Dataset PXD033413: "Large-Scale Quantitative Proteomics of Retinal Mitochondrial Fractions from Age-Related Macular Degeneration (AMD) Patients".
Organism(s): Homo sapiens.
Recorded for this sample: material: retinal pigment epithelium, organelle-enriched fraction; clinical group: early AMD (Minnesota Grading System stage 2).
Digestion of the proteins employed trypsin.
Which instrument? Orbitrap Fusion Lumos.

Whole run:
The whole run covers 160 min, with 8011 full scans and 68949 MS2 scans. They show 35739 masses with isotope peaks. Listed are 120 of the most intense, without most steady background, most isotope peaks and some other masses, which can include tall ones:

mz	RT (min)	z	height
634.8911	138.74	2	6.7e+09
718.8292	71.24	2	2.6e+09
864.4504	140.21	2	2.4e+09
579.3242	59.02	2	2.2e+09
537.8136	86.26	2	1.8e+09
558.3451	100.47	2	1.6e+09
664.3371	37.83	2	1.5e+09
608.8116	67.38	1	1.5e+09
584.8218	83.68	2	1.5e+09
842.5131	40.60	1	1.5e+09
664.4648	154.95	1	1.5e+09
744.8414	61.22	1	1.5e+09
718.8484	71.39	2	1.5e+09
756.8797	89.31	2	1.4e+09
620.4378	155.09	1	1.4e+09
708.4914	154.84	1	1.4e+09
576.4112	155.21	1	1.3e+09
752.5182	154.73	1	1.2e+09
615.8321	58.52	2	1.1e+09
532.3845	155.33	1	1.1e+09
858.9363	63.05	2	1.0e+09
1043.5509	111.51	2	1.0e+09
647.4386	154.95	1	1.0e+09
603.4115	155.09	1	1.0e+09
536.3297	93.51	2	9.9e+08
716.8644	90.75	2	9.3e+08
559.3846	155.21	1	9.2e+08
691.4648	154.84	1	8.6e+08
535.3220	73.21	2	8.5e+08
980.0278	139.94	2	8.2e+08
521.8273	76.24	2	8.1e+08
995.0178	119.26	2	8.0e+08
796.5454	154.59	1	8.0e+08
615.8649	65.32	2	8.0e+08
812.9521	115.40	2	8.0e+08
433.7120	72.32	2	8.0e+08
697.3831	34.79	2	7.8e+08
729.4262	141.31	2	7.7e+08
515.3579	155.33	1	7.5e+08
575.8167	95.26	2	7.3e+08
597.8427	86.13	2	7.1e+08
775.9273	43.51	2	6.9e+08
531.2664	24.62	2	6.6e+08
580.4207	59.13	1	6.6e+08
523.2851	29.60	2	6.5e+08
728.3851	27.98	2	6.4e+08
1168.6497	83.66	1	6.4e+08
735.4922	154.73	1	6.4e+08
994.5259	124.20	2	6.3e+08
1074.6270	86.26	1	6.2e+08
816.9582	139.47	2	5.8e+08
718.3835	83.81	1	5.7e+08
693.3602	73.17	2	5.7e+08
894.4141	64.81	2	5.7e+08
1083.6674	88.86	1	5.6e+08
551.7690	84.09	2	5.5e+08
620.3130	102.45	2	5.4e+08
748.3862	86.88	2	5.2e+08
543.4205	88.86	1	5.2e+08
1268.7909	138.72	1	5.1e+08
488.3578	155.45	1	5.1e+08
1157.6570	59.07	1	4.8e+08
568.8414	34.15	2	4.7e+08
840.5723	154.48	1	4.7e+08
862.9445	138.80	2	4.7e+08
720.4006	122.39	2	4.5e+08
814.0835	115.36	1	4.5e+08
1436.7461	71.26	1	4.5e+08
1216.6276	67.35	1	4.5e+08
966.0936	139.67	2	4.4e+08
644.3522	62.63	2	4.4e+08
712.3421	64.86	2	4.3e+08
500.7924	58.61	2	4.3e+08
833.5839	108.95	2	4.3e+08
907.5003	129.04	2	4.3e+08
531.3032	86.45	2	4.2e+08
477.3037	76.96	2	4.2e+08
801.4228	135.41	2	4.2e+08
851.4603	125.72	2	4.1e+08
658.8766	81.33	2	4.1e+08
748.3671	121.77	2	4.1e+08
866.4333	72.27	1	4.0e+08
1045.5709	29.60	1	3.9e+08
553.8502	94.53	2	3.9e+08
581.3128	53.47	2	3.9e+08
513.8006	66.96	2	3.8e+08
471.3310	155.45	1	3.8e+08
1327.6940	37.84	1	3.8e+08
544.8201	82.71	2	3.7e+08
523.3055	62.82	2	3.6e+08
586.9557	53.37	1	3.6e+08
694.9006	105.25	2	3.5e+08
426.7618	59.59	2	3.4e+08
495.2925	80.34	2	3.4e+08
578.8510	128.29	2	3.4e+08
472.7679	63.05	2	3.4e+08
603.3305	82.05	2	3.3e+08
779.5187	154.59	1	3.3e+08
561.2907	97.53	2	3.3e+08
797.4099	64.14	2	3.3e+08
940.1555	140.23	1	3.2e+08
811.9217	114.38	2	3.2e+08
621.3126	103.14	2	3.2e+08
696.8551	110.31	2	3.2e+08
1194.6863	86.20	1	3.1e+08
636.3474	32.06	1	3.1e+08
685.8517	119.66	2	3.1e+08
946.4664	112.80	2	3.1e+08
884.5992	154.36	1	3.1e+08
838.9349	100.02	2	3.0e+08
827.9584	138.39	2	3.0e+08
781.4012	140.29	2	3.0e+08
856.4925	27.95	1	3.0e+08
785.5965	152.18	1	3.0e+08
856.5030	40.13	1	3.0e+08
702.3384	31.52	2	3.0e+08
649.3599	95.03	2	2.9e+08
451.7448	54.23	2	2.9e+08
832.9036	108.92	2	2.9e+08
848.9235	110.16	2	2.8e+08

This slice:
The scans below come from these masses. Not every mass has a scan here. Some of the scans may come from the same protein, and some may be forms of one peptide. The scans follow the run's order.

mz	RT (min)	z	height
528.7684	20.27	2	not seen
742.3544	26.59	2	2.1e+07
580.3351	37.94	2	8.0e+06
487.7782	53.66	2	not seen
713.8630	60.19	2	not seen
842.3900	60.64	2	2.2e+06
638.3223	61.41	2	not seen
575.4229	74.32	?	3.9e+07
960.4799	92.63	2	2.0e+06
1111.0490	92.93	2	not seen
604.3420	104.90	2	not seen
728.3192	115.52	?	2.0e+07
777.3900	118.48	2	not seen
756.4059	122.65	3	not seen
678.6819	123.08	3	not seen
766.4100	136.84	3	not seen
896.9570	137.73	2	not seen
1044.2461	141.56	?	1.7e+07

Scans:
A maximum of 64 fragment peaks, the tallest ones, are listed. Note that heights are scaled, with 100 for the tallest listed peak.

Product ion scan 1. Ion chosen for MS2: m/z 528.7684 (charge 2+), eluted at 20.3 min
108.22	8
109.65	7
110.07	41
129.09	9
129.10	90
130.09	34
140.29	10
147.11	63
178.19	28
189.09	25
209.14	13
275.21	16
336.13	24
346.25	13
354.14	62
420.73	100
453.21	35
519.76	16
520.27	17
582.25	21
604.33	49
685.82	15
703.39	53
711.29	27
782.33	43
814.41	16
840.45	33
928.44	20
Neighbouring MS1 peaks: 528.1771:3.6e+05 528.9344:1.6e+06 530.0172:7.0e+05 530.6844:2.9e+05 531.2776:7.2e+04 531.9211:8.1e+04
Assignment: SEHVEEAKK
Confidence: 99%
Runners-up: -
From: Syntaxin-3 (STX3, Q13277)
Peak annotations:
420.73	y7 2+
129.10	y1-H2O
147.11	y1
354.14	b3
703.39	y6
604.33	y5
782.33	b7
110.07	Imm-H
453.21	b4
130.09	y1-NH3
840.45	y7
711.29	b6
189.09	a2
336.13	b3-H2O
582.25	b5
519.76	prec-H2O 2+
275.21	y2
346.25	y3

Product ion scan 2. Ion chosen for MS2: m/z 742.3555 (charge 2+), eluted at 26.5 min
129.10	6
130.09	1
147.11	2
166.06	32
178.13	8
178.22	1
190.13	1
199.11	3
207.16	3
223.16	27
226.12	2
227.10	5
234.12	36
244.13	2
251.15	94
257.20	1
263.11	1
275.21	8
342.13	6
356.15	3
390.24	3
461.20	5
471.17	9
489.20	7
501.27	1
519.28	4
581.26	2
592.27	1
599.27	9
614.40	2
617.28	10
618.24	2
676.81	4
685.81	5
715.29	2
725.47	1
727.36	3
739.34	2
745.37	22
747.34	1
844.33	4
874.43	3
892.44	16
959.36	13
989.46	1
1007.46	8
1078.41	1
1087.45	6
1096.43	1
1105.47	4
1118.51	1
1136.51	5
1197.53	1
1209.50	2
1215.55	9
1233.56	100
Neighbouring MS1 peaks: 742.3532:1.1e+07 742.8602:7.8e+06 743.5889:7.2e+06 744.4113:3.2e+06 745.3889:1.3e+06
Assignment: LHPEDFPEEDKK
Confidence: 99%
Runners-up: -
From: NADH dehydrogenase [ubiquinone] 1 subunit C2 (NDUFC2, O95298)
Peak annotations:
1233.56	y10
251.15	b2
223.16	a2
745.37	y6
892.44	y7
617.28	y10 2+
599.27	int PEEDK
1215.55	y10-H2O
471.17	int PEED
275.21	y2
1007.46	y8
489.20	int PEDF
129.10	y1-H2O
342.13	int PED
227.10	int PE
685.81	y11 2+
1136.51	y9
676.81	y11-H2O 2+
519.28	y4
356.15	int PEE
199.11	int PE-CO
390.24	y3
727.36	y6-H2O
874.43	y7-H2O
715.29	int PEDFPE
147.11	y1
1209.50	b10
739.34	b6
244.13	int DK
592.27	b5
130.09	y1-NH3
257.20	y2-H2O
1118.51	y9-H2O
989.46	y8-H2O
501.27	y4-H2O

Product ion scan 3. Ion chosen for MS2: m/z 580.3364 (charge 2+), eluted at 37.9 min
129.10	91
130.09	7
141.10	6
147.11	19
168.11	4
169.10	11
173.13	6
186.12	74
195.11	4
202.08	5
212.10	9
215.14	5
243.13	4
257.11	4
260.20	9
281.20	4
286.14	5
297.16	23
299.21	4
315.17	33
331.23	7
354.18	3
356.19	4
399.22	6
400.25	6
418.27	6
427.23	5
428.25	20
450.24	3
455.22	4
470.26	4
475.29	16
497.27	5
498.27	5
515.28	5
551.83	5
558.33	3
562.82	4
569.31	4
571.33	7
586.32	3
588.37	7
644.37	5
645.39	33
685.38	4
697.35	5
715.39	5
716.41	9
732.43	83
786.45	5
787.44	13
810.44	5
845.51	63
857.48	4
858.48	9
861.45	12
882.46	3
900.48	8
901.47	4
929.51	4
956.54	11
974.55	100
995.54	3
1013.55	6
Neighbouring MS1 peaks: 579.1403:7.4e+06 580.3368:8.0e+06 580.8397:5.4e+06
Assignment: GKELSGLGSALK
Confidence: 99%
Runners-up: -
From: Very long-chain specific acyl-CoA dehydrogenase, mitochondrial (ACADVL, P49748)
Peak annotations:
974.55	y10
129.10	y1-H2O
732.43	y8
186.12	b2
845.51	y9
315.17	b3
645.39	y7
297.16	b3-H2O
428.25	b4
147.11	y1
475.29	y5
169.10	b2-NH3
956.54	y10-H2O
260.20	y2
900.48	b10
571.33	prec-H2O 2+
588.37	y6
130.09	y1-NH3
331.23	y3
400.25	y4-H2O
418.27	y4
515.28	b5
215.14	int EL-CO
551.83	y11 2+
497.27	b5-H2O
243.13	int EL
685.38	b7
168.11	b2-H2O
882.46	b10-H2O
995.54	b11-H2O

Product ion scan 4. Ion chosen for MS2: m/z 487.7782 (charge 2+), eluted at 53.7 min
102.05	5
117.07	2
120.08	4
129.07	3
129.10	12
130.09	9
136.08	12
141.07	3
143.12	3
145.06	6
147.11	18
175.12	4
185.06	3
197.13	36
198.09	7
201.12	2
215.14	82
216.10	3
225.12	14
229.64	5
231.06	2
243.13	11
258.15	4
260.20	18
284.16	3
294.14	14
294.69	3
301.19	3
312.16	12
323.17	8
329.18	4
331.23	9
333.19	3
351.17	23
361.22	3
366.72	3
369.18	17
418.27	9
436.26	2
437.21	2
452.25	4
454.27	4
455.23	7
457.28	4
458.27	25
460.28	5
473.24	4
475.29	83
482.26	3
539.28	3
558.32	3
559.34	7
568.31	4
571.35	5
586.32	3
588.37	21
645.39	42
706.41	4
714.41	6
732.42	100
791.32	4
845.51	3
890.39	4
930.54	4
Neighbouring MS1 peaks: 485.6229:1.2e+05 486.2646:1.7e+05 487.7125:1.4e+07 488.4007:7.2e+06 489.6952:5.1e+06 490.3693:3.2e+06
Compared with scan 3, the neutral mass is about 185.12 Da lighter. The peaks in common include that scan's y2, y3, y4, y5, y6, y7, y8 and y9. Shifted by that mass: that scan's b4 to 243.13 (b2 here).
Assignment: ELSGLGSALK
Confidence: 99%
Runners-up: -
From: Very long-chain specific acyl-CoA dehydrogenase, mitochondrial (ACADVL, P49748)
Peak annotations:
732.42	y8
475.29	y5
215.14	a2
645.39	y7
588.37	y6
147.11	y1
260.20	y2
369.18	b4-H2O
225.12	b2-H2O
129.10	y1-H2O
312.16	b3-H2O
243.13	b2
418.27	y4
331.23	y3
130.09	y1-NH3
198.09	int GSA-H2O
714.41	y8-H2O
145.06	int SG
102.05	a1
329.18	int LGSA
457.28	y5-H2O
258.15	int LSG
845.51	y9
366.72	y8 2+
482.26	b5-H2O
294.69	y6 2+
539.28	b6-H2O
216.10	int GSA
201.12	int LS
117.07	int SG-CO

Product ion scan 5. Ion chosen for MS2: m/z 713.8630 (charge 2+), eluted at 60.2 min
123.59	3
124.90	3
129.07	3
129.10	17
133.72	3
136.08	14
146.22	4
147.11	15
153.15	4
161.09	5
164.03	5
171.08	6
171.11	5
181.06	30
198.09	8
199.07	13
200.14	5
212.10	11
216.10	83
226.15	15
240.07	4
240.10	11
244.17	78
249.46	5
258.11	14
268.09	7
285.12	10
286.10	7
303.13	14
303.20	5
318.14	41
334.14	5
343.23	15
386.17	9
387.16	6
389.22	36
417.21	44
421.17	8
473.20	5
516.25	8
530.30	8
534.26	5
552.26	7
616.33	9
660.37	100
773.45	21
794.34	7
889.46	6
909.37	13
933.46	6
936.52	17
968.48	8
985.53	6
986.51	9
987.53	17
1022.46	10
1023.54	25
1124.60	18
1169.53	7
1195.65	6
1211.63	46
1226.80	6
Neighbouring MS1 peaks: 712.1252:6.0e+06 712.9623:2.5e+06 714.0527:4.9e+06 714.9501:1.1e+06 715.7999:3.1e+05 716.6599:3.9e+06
Assignment: SQSTSYLPGYVPK
Confidence: 99%
Runners-up: -
From: Large ribosomal subunit protein bL21m (MRPL21, Q7Z2W9)
Peak annotations:
660.37	y6
216.10	b2
244.17	y2
1211.63	y11
417.21	int PGYV
318.14	int PGY
1023.54	y9
773.45	y7
1124.60	y10
129.10	y1-H2O
936.52	y8
147.11	y1
343.23	y3
226.15	y2-H2O
136.08	Imm-Y
303.13	b3
199.07	b2-NH3
285.12	b3-H2O
386.17	b4-H2O
198.09	b2-H2O
286.10	b3-NH3
473.20	b5-H2O

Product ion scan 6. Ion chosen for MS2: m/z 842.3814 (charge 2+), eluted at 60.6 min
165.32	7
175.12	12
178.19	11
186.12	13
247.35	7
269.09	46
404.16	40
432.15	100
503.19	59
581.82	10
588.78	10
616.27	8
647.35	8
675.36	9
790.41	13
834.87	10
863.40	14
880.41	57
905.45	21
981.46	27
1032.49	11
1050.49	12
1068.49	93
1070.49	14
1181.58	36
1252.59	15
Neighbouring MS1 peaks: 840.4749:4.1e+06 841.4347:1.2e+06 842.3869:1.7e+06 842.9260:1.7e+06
Assignment: N[Ammonia-loss]NGYAISTPTSEQYR
Confidence: 35%
Runners-up: NN[Ammonia-loss]GYAISTPTSEQYR, 35%
Localization is not certain.
From: 2-oxoisovalerate dehydrogenase subunit alpha, mitochondrial (BCKDHA, P12694), if the peptide is right
Peak annotations, assuming the first:
432.15	b4
1068.49	y9
503.19	b5
880.41	y7
269.09	b3
404.16	a4
1181.58	y10
981.46	y8
175.12	y1
1050.49	y9-H2O
616.27	b6

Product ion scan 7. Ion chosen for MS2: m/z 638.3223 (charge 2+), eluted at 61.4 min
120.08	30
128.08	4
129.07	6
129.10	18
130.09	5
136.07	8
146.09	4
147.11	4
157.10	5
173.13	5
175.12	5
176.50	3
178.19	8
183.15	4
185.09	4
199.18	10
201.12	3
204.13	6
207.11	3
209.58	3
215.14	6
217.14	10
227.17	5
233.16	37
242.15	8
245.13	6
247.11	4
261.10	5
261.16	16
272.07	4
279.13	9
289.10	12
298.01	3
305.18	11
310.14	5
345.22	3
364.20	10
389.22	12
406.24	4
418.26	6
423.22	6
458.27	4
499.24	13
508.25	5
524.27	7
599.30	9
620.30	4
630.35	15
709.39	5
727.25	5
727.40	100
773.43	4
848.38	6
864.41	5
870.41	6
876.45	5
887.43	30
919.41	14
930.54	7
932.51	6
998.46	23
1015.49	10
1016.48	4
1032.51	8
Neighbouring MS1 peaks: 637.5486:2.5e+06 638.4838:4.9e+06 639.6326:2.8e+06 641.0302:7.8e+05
Assignment: FLQC[Carbamidomethyl]PPDLTGK
Confidence: 99%
Runners-up: -
From: GPI alpha-1,2-mannosyltransferase 3 (PIGB, Q92521)
Peak annotations:
727.40	y7
233.16	a2
887.43	y8
120.08	Imm-F
998.46	y9-NH3
129.10	y1-H2O
261.16	b2
630.35	y6
499.24	y9-H2O 2+
389.22	b3
289.10	int QC[Carbamidomethyl]
305.18	y3
1015.49	y9
364.20	y7 2+
242.15	int LQ
524.27	int PPDLT
418.26	y4
204.13	y2
423.22	int PPDL
870.41	y8-NH3
215.14	int LT
508.25	y9 2+
130.09	y1-NH3
709.39	y7-H2O
261.10	int QC[Carbamidomethyl]-CO
310.14	int PPD
147.11	y1

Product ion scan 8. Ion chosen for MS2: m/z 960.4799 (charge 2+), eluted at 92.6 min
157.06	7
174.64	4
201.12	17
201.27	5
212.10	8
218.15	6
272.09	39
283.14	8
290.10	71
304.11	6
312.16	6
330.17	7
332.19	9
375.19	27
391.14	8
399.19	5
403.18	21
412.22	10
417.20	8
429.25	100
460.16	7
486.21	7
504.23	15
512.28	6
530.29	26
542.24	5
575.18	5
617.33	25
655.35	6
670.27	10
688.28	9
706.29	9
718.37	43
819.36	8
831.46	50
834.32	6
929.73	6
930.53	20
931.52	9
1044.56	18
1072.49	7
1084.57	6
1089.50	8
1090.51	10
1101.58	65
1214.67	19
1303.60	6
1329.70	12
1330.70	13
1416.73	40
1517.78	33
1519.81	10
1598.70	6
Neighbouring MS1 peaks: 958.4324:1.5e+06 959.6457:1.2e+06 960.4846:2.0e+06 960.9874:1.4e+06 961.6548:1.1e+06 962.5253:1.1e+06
Assignment: SSDITSDLGNVLTSTPNAK
Confidence: 99%
Runners-up: -
From: a variant or close relative of Acyl-CoA-binding domain-containing protein 5 (ACBD5, Q5T8D3)
Peak annotations:
429.25	y4
290.10	b3
1101.58	y11
831.46	y8
718.37	y7
1416.73	y14
272.09	b3-H2O
1517.78	y15
375.19	a4
530.29	y5
617.33	y6
403.18	b4
930.53	y9
1214.67	y12
1044.56	y10
201.12	y2-NH3
504.23	b5
1330.70	y13 13C
1329.70	y13
412.22	y4-NH3
1090.51	b11 13C
706.29	b7
688.28	b7-H2O
332.19	y3
212.10	int PN
283.14	int PNA
1089.50	b11
819.36	b8
417.20	int SDIT
157.06	b2-H2O
1072.49	b11-NH3
486.21	b5-H2O
330.17	int DIT
512.28	y5-H2O
218.15	y2
312.16	int DIT-H2O
304.11	int TSD
1084.57	y11-NH3

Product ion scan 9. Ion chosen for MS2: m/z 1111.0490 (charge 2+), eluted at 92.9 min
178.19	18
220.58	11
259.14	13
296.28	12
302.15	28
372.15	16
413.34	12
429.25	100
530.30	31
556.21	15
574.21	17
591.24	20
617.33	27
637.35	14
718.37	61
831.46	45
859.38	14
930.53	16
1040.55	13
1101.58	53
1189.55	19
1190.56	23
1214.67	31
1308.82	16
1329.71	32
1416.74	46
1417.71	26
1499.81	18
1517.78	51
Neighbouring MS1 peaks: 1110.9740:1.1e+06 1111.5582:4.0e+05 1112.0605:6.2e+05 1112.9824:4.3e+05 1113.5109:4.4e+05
Assignment: SGRSSDITSDLGNVLTSTPNAK as its M+1 isotope
Confidence: 85%
Runners-up: -
From: a variant or close relative of Acyl-CoA-binding domain-containing protein 5 (ACBD5, Q5T8D3)
Peak annotations:
429.25	y4
718.37	y7
1101.58	y11
1517.78	y15
1416.74	y14
831.46	y8
1329.71	y13
530.30	y5
1214.67	y12
617.33	y6
930.53	y9

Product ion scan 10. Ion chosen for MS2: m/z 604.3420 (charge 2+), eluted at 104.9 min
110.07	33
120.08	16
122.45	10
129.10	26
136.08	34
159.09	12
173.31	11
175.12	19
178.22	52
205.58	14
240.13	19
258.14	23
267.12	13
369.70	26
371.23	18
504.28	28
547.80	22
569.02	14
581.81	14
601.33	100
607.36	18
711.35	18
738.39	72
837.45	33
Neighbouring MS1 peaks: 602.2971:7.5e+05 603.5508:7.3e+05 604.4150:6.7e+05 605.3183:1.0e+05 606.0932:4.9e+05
Assignment: LSGLVHPELSR
Confidence: 99%
Runners-up: -
From: Very long-chain specific acyl-CoA dehydrogenase, mitochondrial (ACADVL, P49748)
Peak annotations:
601.33	y5
738.39	y6
837.45	y7
110.07	Imm-H
504.28	y4
369.70	y6 2+
258.14	b3
547.80	y10 2+
240.13	b3-H2O
175.12	y1
607.36	b6
371.23	b4

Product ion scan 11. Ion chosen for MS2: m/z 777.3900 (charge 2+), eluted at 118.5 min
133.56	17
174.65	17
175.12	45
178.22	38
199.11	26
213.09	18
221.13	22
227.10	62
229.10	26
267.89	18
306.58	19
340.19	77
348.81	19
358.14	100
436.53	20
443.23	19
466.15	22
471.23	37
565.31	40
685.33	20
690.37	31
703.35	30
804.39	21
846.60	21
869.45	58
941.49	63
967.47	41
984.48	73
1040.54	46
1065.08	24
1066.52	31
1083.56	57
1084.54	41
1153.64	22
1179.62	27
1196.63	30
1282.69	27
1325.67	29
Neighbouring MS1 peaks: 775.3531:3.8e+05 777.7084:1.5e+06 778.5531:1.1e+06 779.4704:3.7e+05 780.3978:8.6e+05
Assignment: MPELVDFR[Deamidated]QYVR
Confidence: 90%
Runners-up: -
From: Long-chain-fatty-acid--CoA ligase 1 (ACSL1, P33121)
Peak annotations:
358.14	b3
340.19	int PEL
984.48	y7
227.10	int PE
869.45	y6
1083.56	y8
175.12	y1
967.47	y7-NH3
565.31	y4
471.23	b4
1066.52	y8-NH3
703.35	y11-NH3 2+
1196.63	y9
1325.67	y10
1179.62	y9-NH3
229.10	b2
199.11	int PE-CO
685.33	b6
443.23	a4

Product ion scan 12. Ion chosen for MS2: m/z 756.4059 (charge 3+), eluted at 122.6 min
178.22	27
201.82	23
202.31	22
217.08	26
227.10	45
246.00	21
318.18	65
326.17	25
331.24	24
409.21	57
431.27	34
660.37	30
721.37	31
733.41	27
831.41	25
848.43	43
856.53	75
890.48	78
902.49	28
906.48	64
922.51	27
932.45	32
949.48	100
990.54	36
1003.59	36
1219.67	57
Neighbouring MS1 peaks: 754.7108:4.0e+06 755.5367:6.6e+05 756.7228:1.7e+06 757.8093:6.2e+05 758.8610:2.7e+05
Assignment: GLFIKPTVFSEVTDNMR[Deamidated]IAK
Confidence: 90%
Runners-up: -
From: Retinaldehyde dehydrogenase 3 (ALDH1A3, P47895)
Peak annotations:
949.48	y8
856.53	b8
318.18	b3
1219.67	b11
848.43	y7
1003.59	b9
431.27	b4
932.45	y8-NH3
733.41	y6
217.08	int SE
831.41	y7-NH3
331.24	y3

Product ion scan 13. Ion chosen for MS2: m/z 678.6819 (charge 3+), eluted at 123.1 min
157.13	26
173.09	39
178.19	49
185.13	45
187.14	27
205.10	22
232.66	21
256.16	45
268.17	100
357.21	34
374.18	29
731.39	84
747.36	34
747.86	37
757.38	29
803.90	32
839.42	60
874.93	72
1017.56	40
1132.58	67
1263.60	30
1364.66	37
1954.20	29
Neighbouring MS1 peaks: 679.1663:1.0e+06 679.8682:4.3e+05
Assignment: ATLAALETMDTGKPFLHAF
Confidence: 99%
Runners-up: -
From: Retinaldehyde dehydrogenase 3 (ALDH1A3, P47895)
Peak annotations:
268.17	b3-H2O
731.39	y6
874.93	y16 2+
1132.58	y10
839.42	y15 2+
185.13	int LA
256.16	int LAA
1017.56	y9
173.09	b2
1364.66	y12
747.86	y13 2+ 13C
357.21	b4
747.36	y13 2+
803.90	y14 2+
1263.60	y11
374.18	y3
157.13	int LA-CO

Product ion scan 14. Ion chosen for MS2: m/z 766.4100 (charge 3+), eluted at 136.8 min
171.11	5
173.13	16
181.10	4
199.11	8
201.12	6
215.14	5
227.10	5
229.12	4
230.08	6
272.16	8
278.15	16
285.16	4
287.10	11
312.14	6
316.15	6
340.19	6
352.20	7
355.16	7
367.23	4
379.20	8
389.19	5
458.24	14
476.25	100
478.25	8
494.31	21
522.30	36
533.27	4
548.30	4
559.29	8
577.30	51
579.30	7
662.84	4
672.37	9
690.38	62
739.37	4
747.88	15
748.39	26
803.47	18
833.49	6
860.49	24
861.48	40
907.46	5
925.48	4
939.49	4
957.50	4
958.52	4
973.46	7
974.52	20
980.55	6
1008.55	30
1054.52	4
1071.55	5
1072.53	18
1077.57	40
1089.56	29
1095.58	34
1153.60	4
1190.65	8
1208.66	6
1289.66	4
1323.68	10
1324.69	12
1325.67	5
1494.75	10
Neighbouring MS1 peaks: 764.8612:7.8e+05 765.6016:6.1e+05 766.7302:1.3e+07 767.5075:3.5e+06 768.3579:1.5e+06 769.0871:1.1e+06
Assignment: GITLHPELFSIDNGLLTPTMK
Confidence: 99%
Runners-up: -
From: Long-chain-fatty-acid--CoA ligase 1 (ACSL1, P33121)
Peak annotations:
476.25	y4
690.38	y6
577.30	y5
1077.57	b10-H2O
861.48	b8
522.30	b5
1095.58	b10
1008.55	b9
1089.56	y10
748.39	b7
860.49	y8
494.31	a5
974.52	y9
1072.53	y10-NH3
803.47	y7
278.15	y2
173.13	int SI-CO
747.88	b14 2+
458.24	y4-H2O
1324.69	b12 13C
287.10	int DNG
1494.75	b14
1323.68	b12
672.37	y6-H2O
379.20	y3
559.29	y5-H2O
272.16	b3
1190.65	b11-H2O
199.11	int TP
352.20	int TLH
340.19	int PEL
833.49	a8
316.15	int SID
980.55	a9
201.12	int SI
230.08	int DN
1208.66	b11
215.14	int IT
227.10	int PE
1071.55	y10-H2O
171.11	b2
957.50	y9-NH3
1289.66	y12
367.23	b4-H2O
548.30	b10 2+
181.10	y3-H2O 2+
285.16	int NGL
739.37	b14-NH3 2+
229.12	int ID

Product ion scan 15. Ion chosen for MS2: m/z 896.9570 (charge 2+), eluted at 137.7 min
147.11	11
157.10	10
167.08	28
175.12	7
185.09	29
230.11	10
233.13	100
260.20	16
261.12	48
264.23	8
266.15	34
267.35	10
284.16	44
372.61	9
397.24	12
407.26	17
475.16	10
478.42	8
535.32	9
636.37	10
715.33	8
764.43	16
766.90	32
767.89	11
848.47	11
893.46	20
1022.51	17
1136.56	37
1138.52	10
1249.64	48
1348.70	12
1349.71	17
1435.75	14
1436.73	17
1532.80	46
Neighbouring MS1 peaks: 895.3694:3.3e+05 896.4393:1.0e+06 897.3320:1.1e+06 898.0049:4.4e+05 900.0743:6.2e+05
Assignment: PYPSVLNEEQTQFLK
Confidence: 99%
Runners-up: -
From: Very long-chain specific acyl-CoA dehydrogenase, mitochondrial (ACADVL, P49748)
Peak annotations:
233.13	a2
1249.64	y10
261.12	b2
1532.80	y13
284.16	int PSV
1136.56	y9
266.15	int PSV-H2O
766.90	y13 2+
185.09	int PS
167.08	int PS-H2O
893.46	y7
1349.71	y11 13C
407.26	y3
1022.51	y8
764.43	y6
260.20	y2
1435.75	y12
397.24	int PSVL
1348.70	y11
147.11	y1
636.37	y5
230.11	int QT
157.10	int PS-CO
535.32	y4

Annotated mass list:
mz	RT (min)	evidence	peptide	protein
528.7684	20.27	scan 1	SEHVEEAKK	STX3
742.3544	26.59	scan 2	LHPEDFPEEDKK	NDUFC2
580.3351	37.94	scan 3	GKELSGLGSALK	ACADVL
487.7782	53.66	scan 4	ELSGLGSALK	ACADVL
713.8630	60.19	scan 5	SQSTSYLPGYVPK	MRPL21
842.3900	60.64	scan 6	N[Ammonia-loss]NGYAISTPTSEQYR (only a guess)	BCKDHA, if the peptide is right
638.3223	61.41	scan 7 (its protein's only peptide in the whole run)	FLQC[Carbamidomethyl]PPDLTGK	PIGB (rests on one peptide)
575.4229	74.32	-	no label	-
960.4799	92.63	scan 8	SSDITSDLGNVLTSTPNAK	a variant or close relative of ACBD5
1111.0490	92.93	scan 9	SGRSSDITSDLGNVLTSTPNAK as its M+1 isotope	a variant or close relative of ACBD5
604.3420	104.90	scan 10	LSGLVHPELSR	ACADVL
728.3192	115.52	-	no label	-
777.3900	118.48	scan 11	MPELVDFR[Deamidated]QYVR	ACSL1
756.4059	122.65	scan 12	GLFIKPTVFSEVTDNMR[Deamidated]IAK	ALDH1A3
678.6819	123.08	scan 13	ATLAALETMDTGKPFLHAF	ALDH1A3
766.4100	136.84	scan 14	GITLHPELFSIDNGLLTPTMK	ACSL1
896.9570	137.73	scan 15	PYPSVLNEEQTQFLK	ACADVL
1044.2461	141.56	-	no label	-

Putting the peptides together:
- Scans 3, 4, 10 and 15: 4 peptides of Very long-chain specific acyl-CoA dehydrogenase, mitochondrial (ACADVL, P49748). These scans cover residues 89-103, 481-492 and 521-531 of its 655 residues.
- Scans 8 and 9: 2 peptides of Acyl-CoA-binding domain-containing protein 5 (ACBD5, Q5T8D3) or of its close relatives.
- Scans 11 and 14: 2 peptides of Long-chain-fatty-acid--CoA ligase 1 (ACSL1, P33121). These scans cover residues 12-23 and 655-675 of its 698 residues.
- Scans 12 and 13: 2 peptides of Retinaldehyde dehydrogenase 3 (ALDH1A3, P47895). These scans cover residues 112-130 and 390-409 of its 512 residues.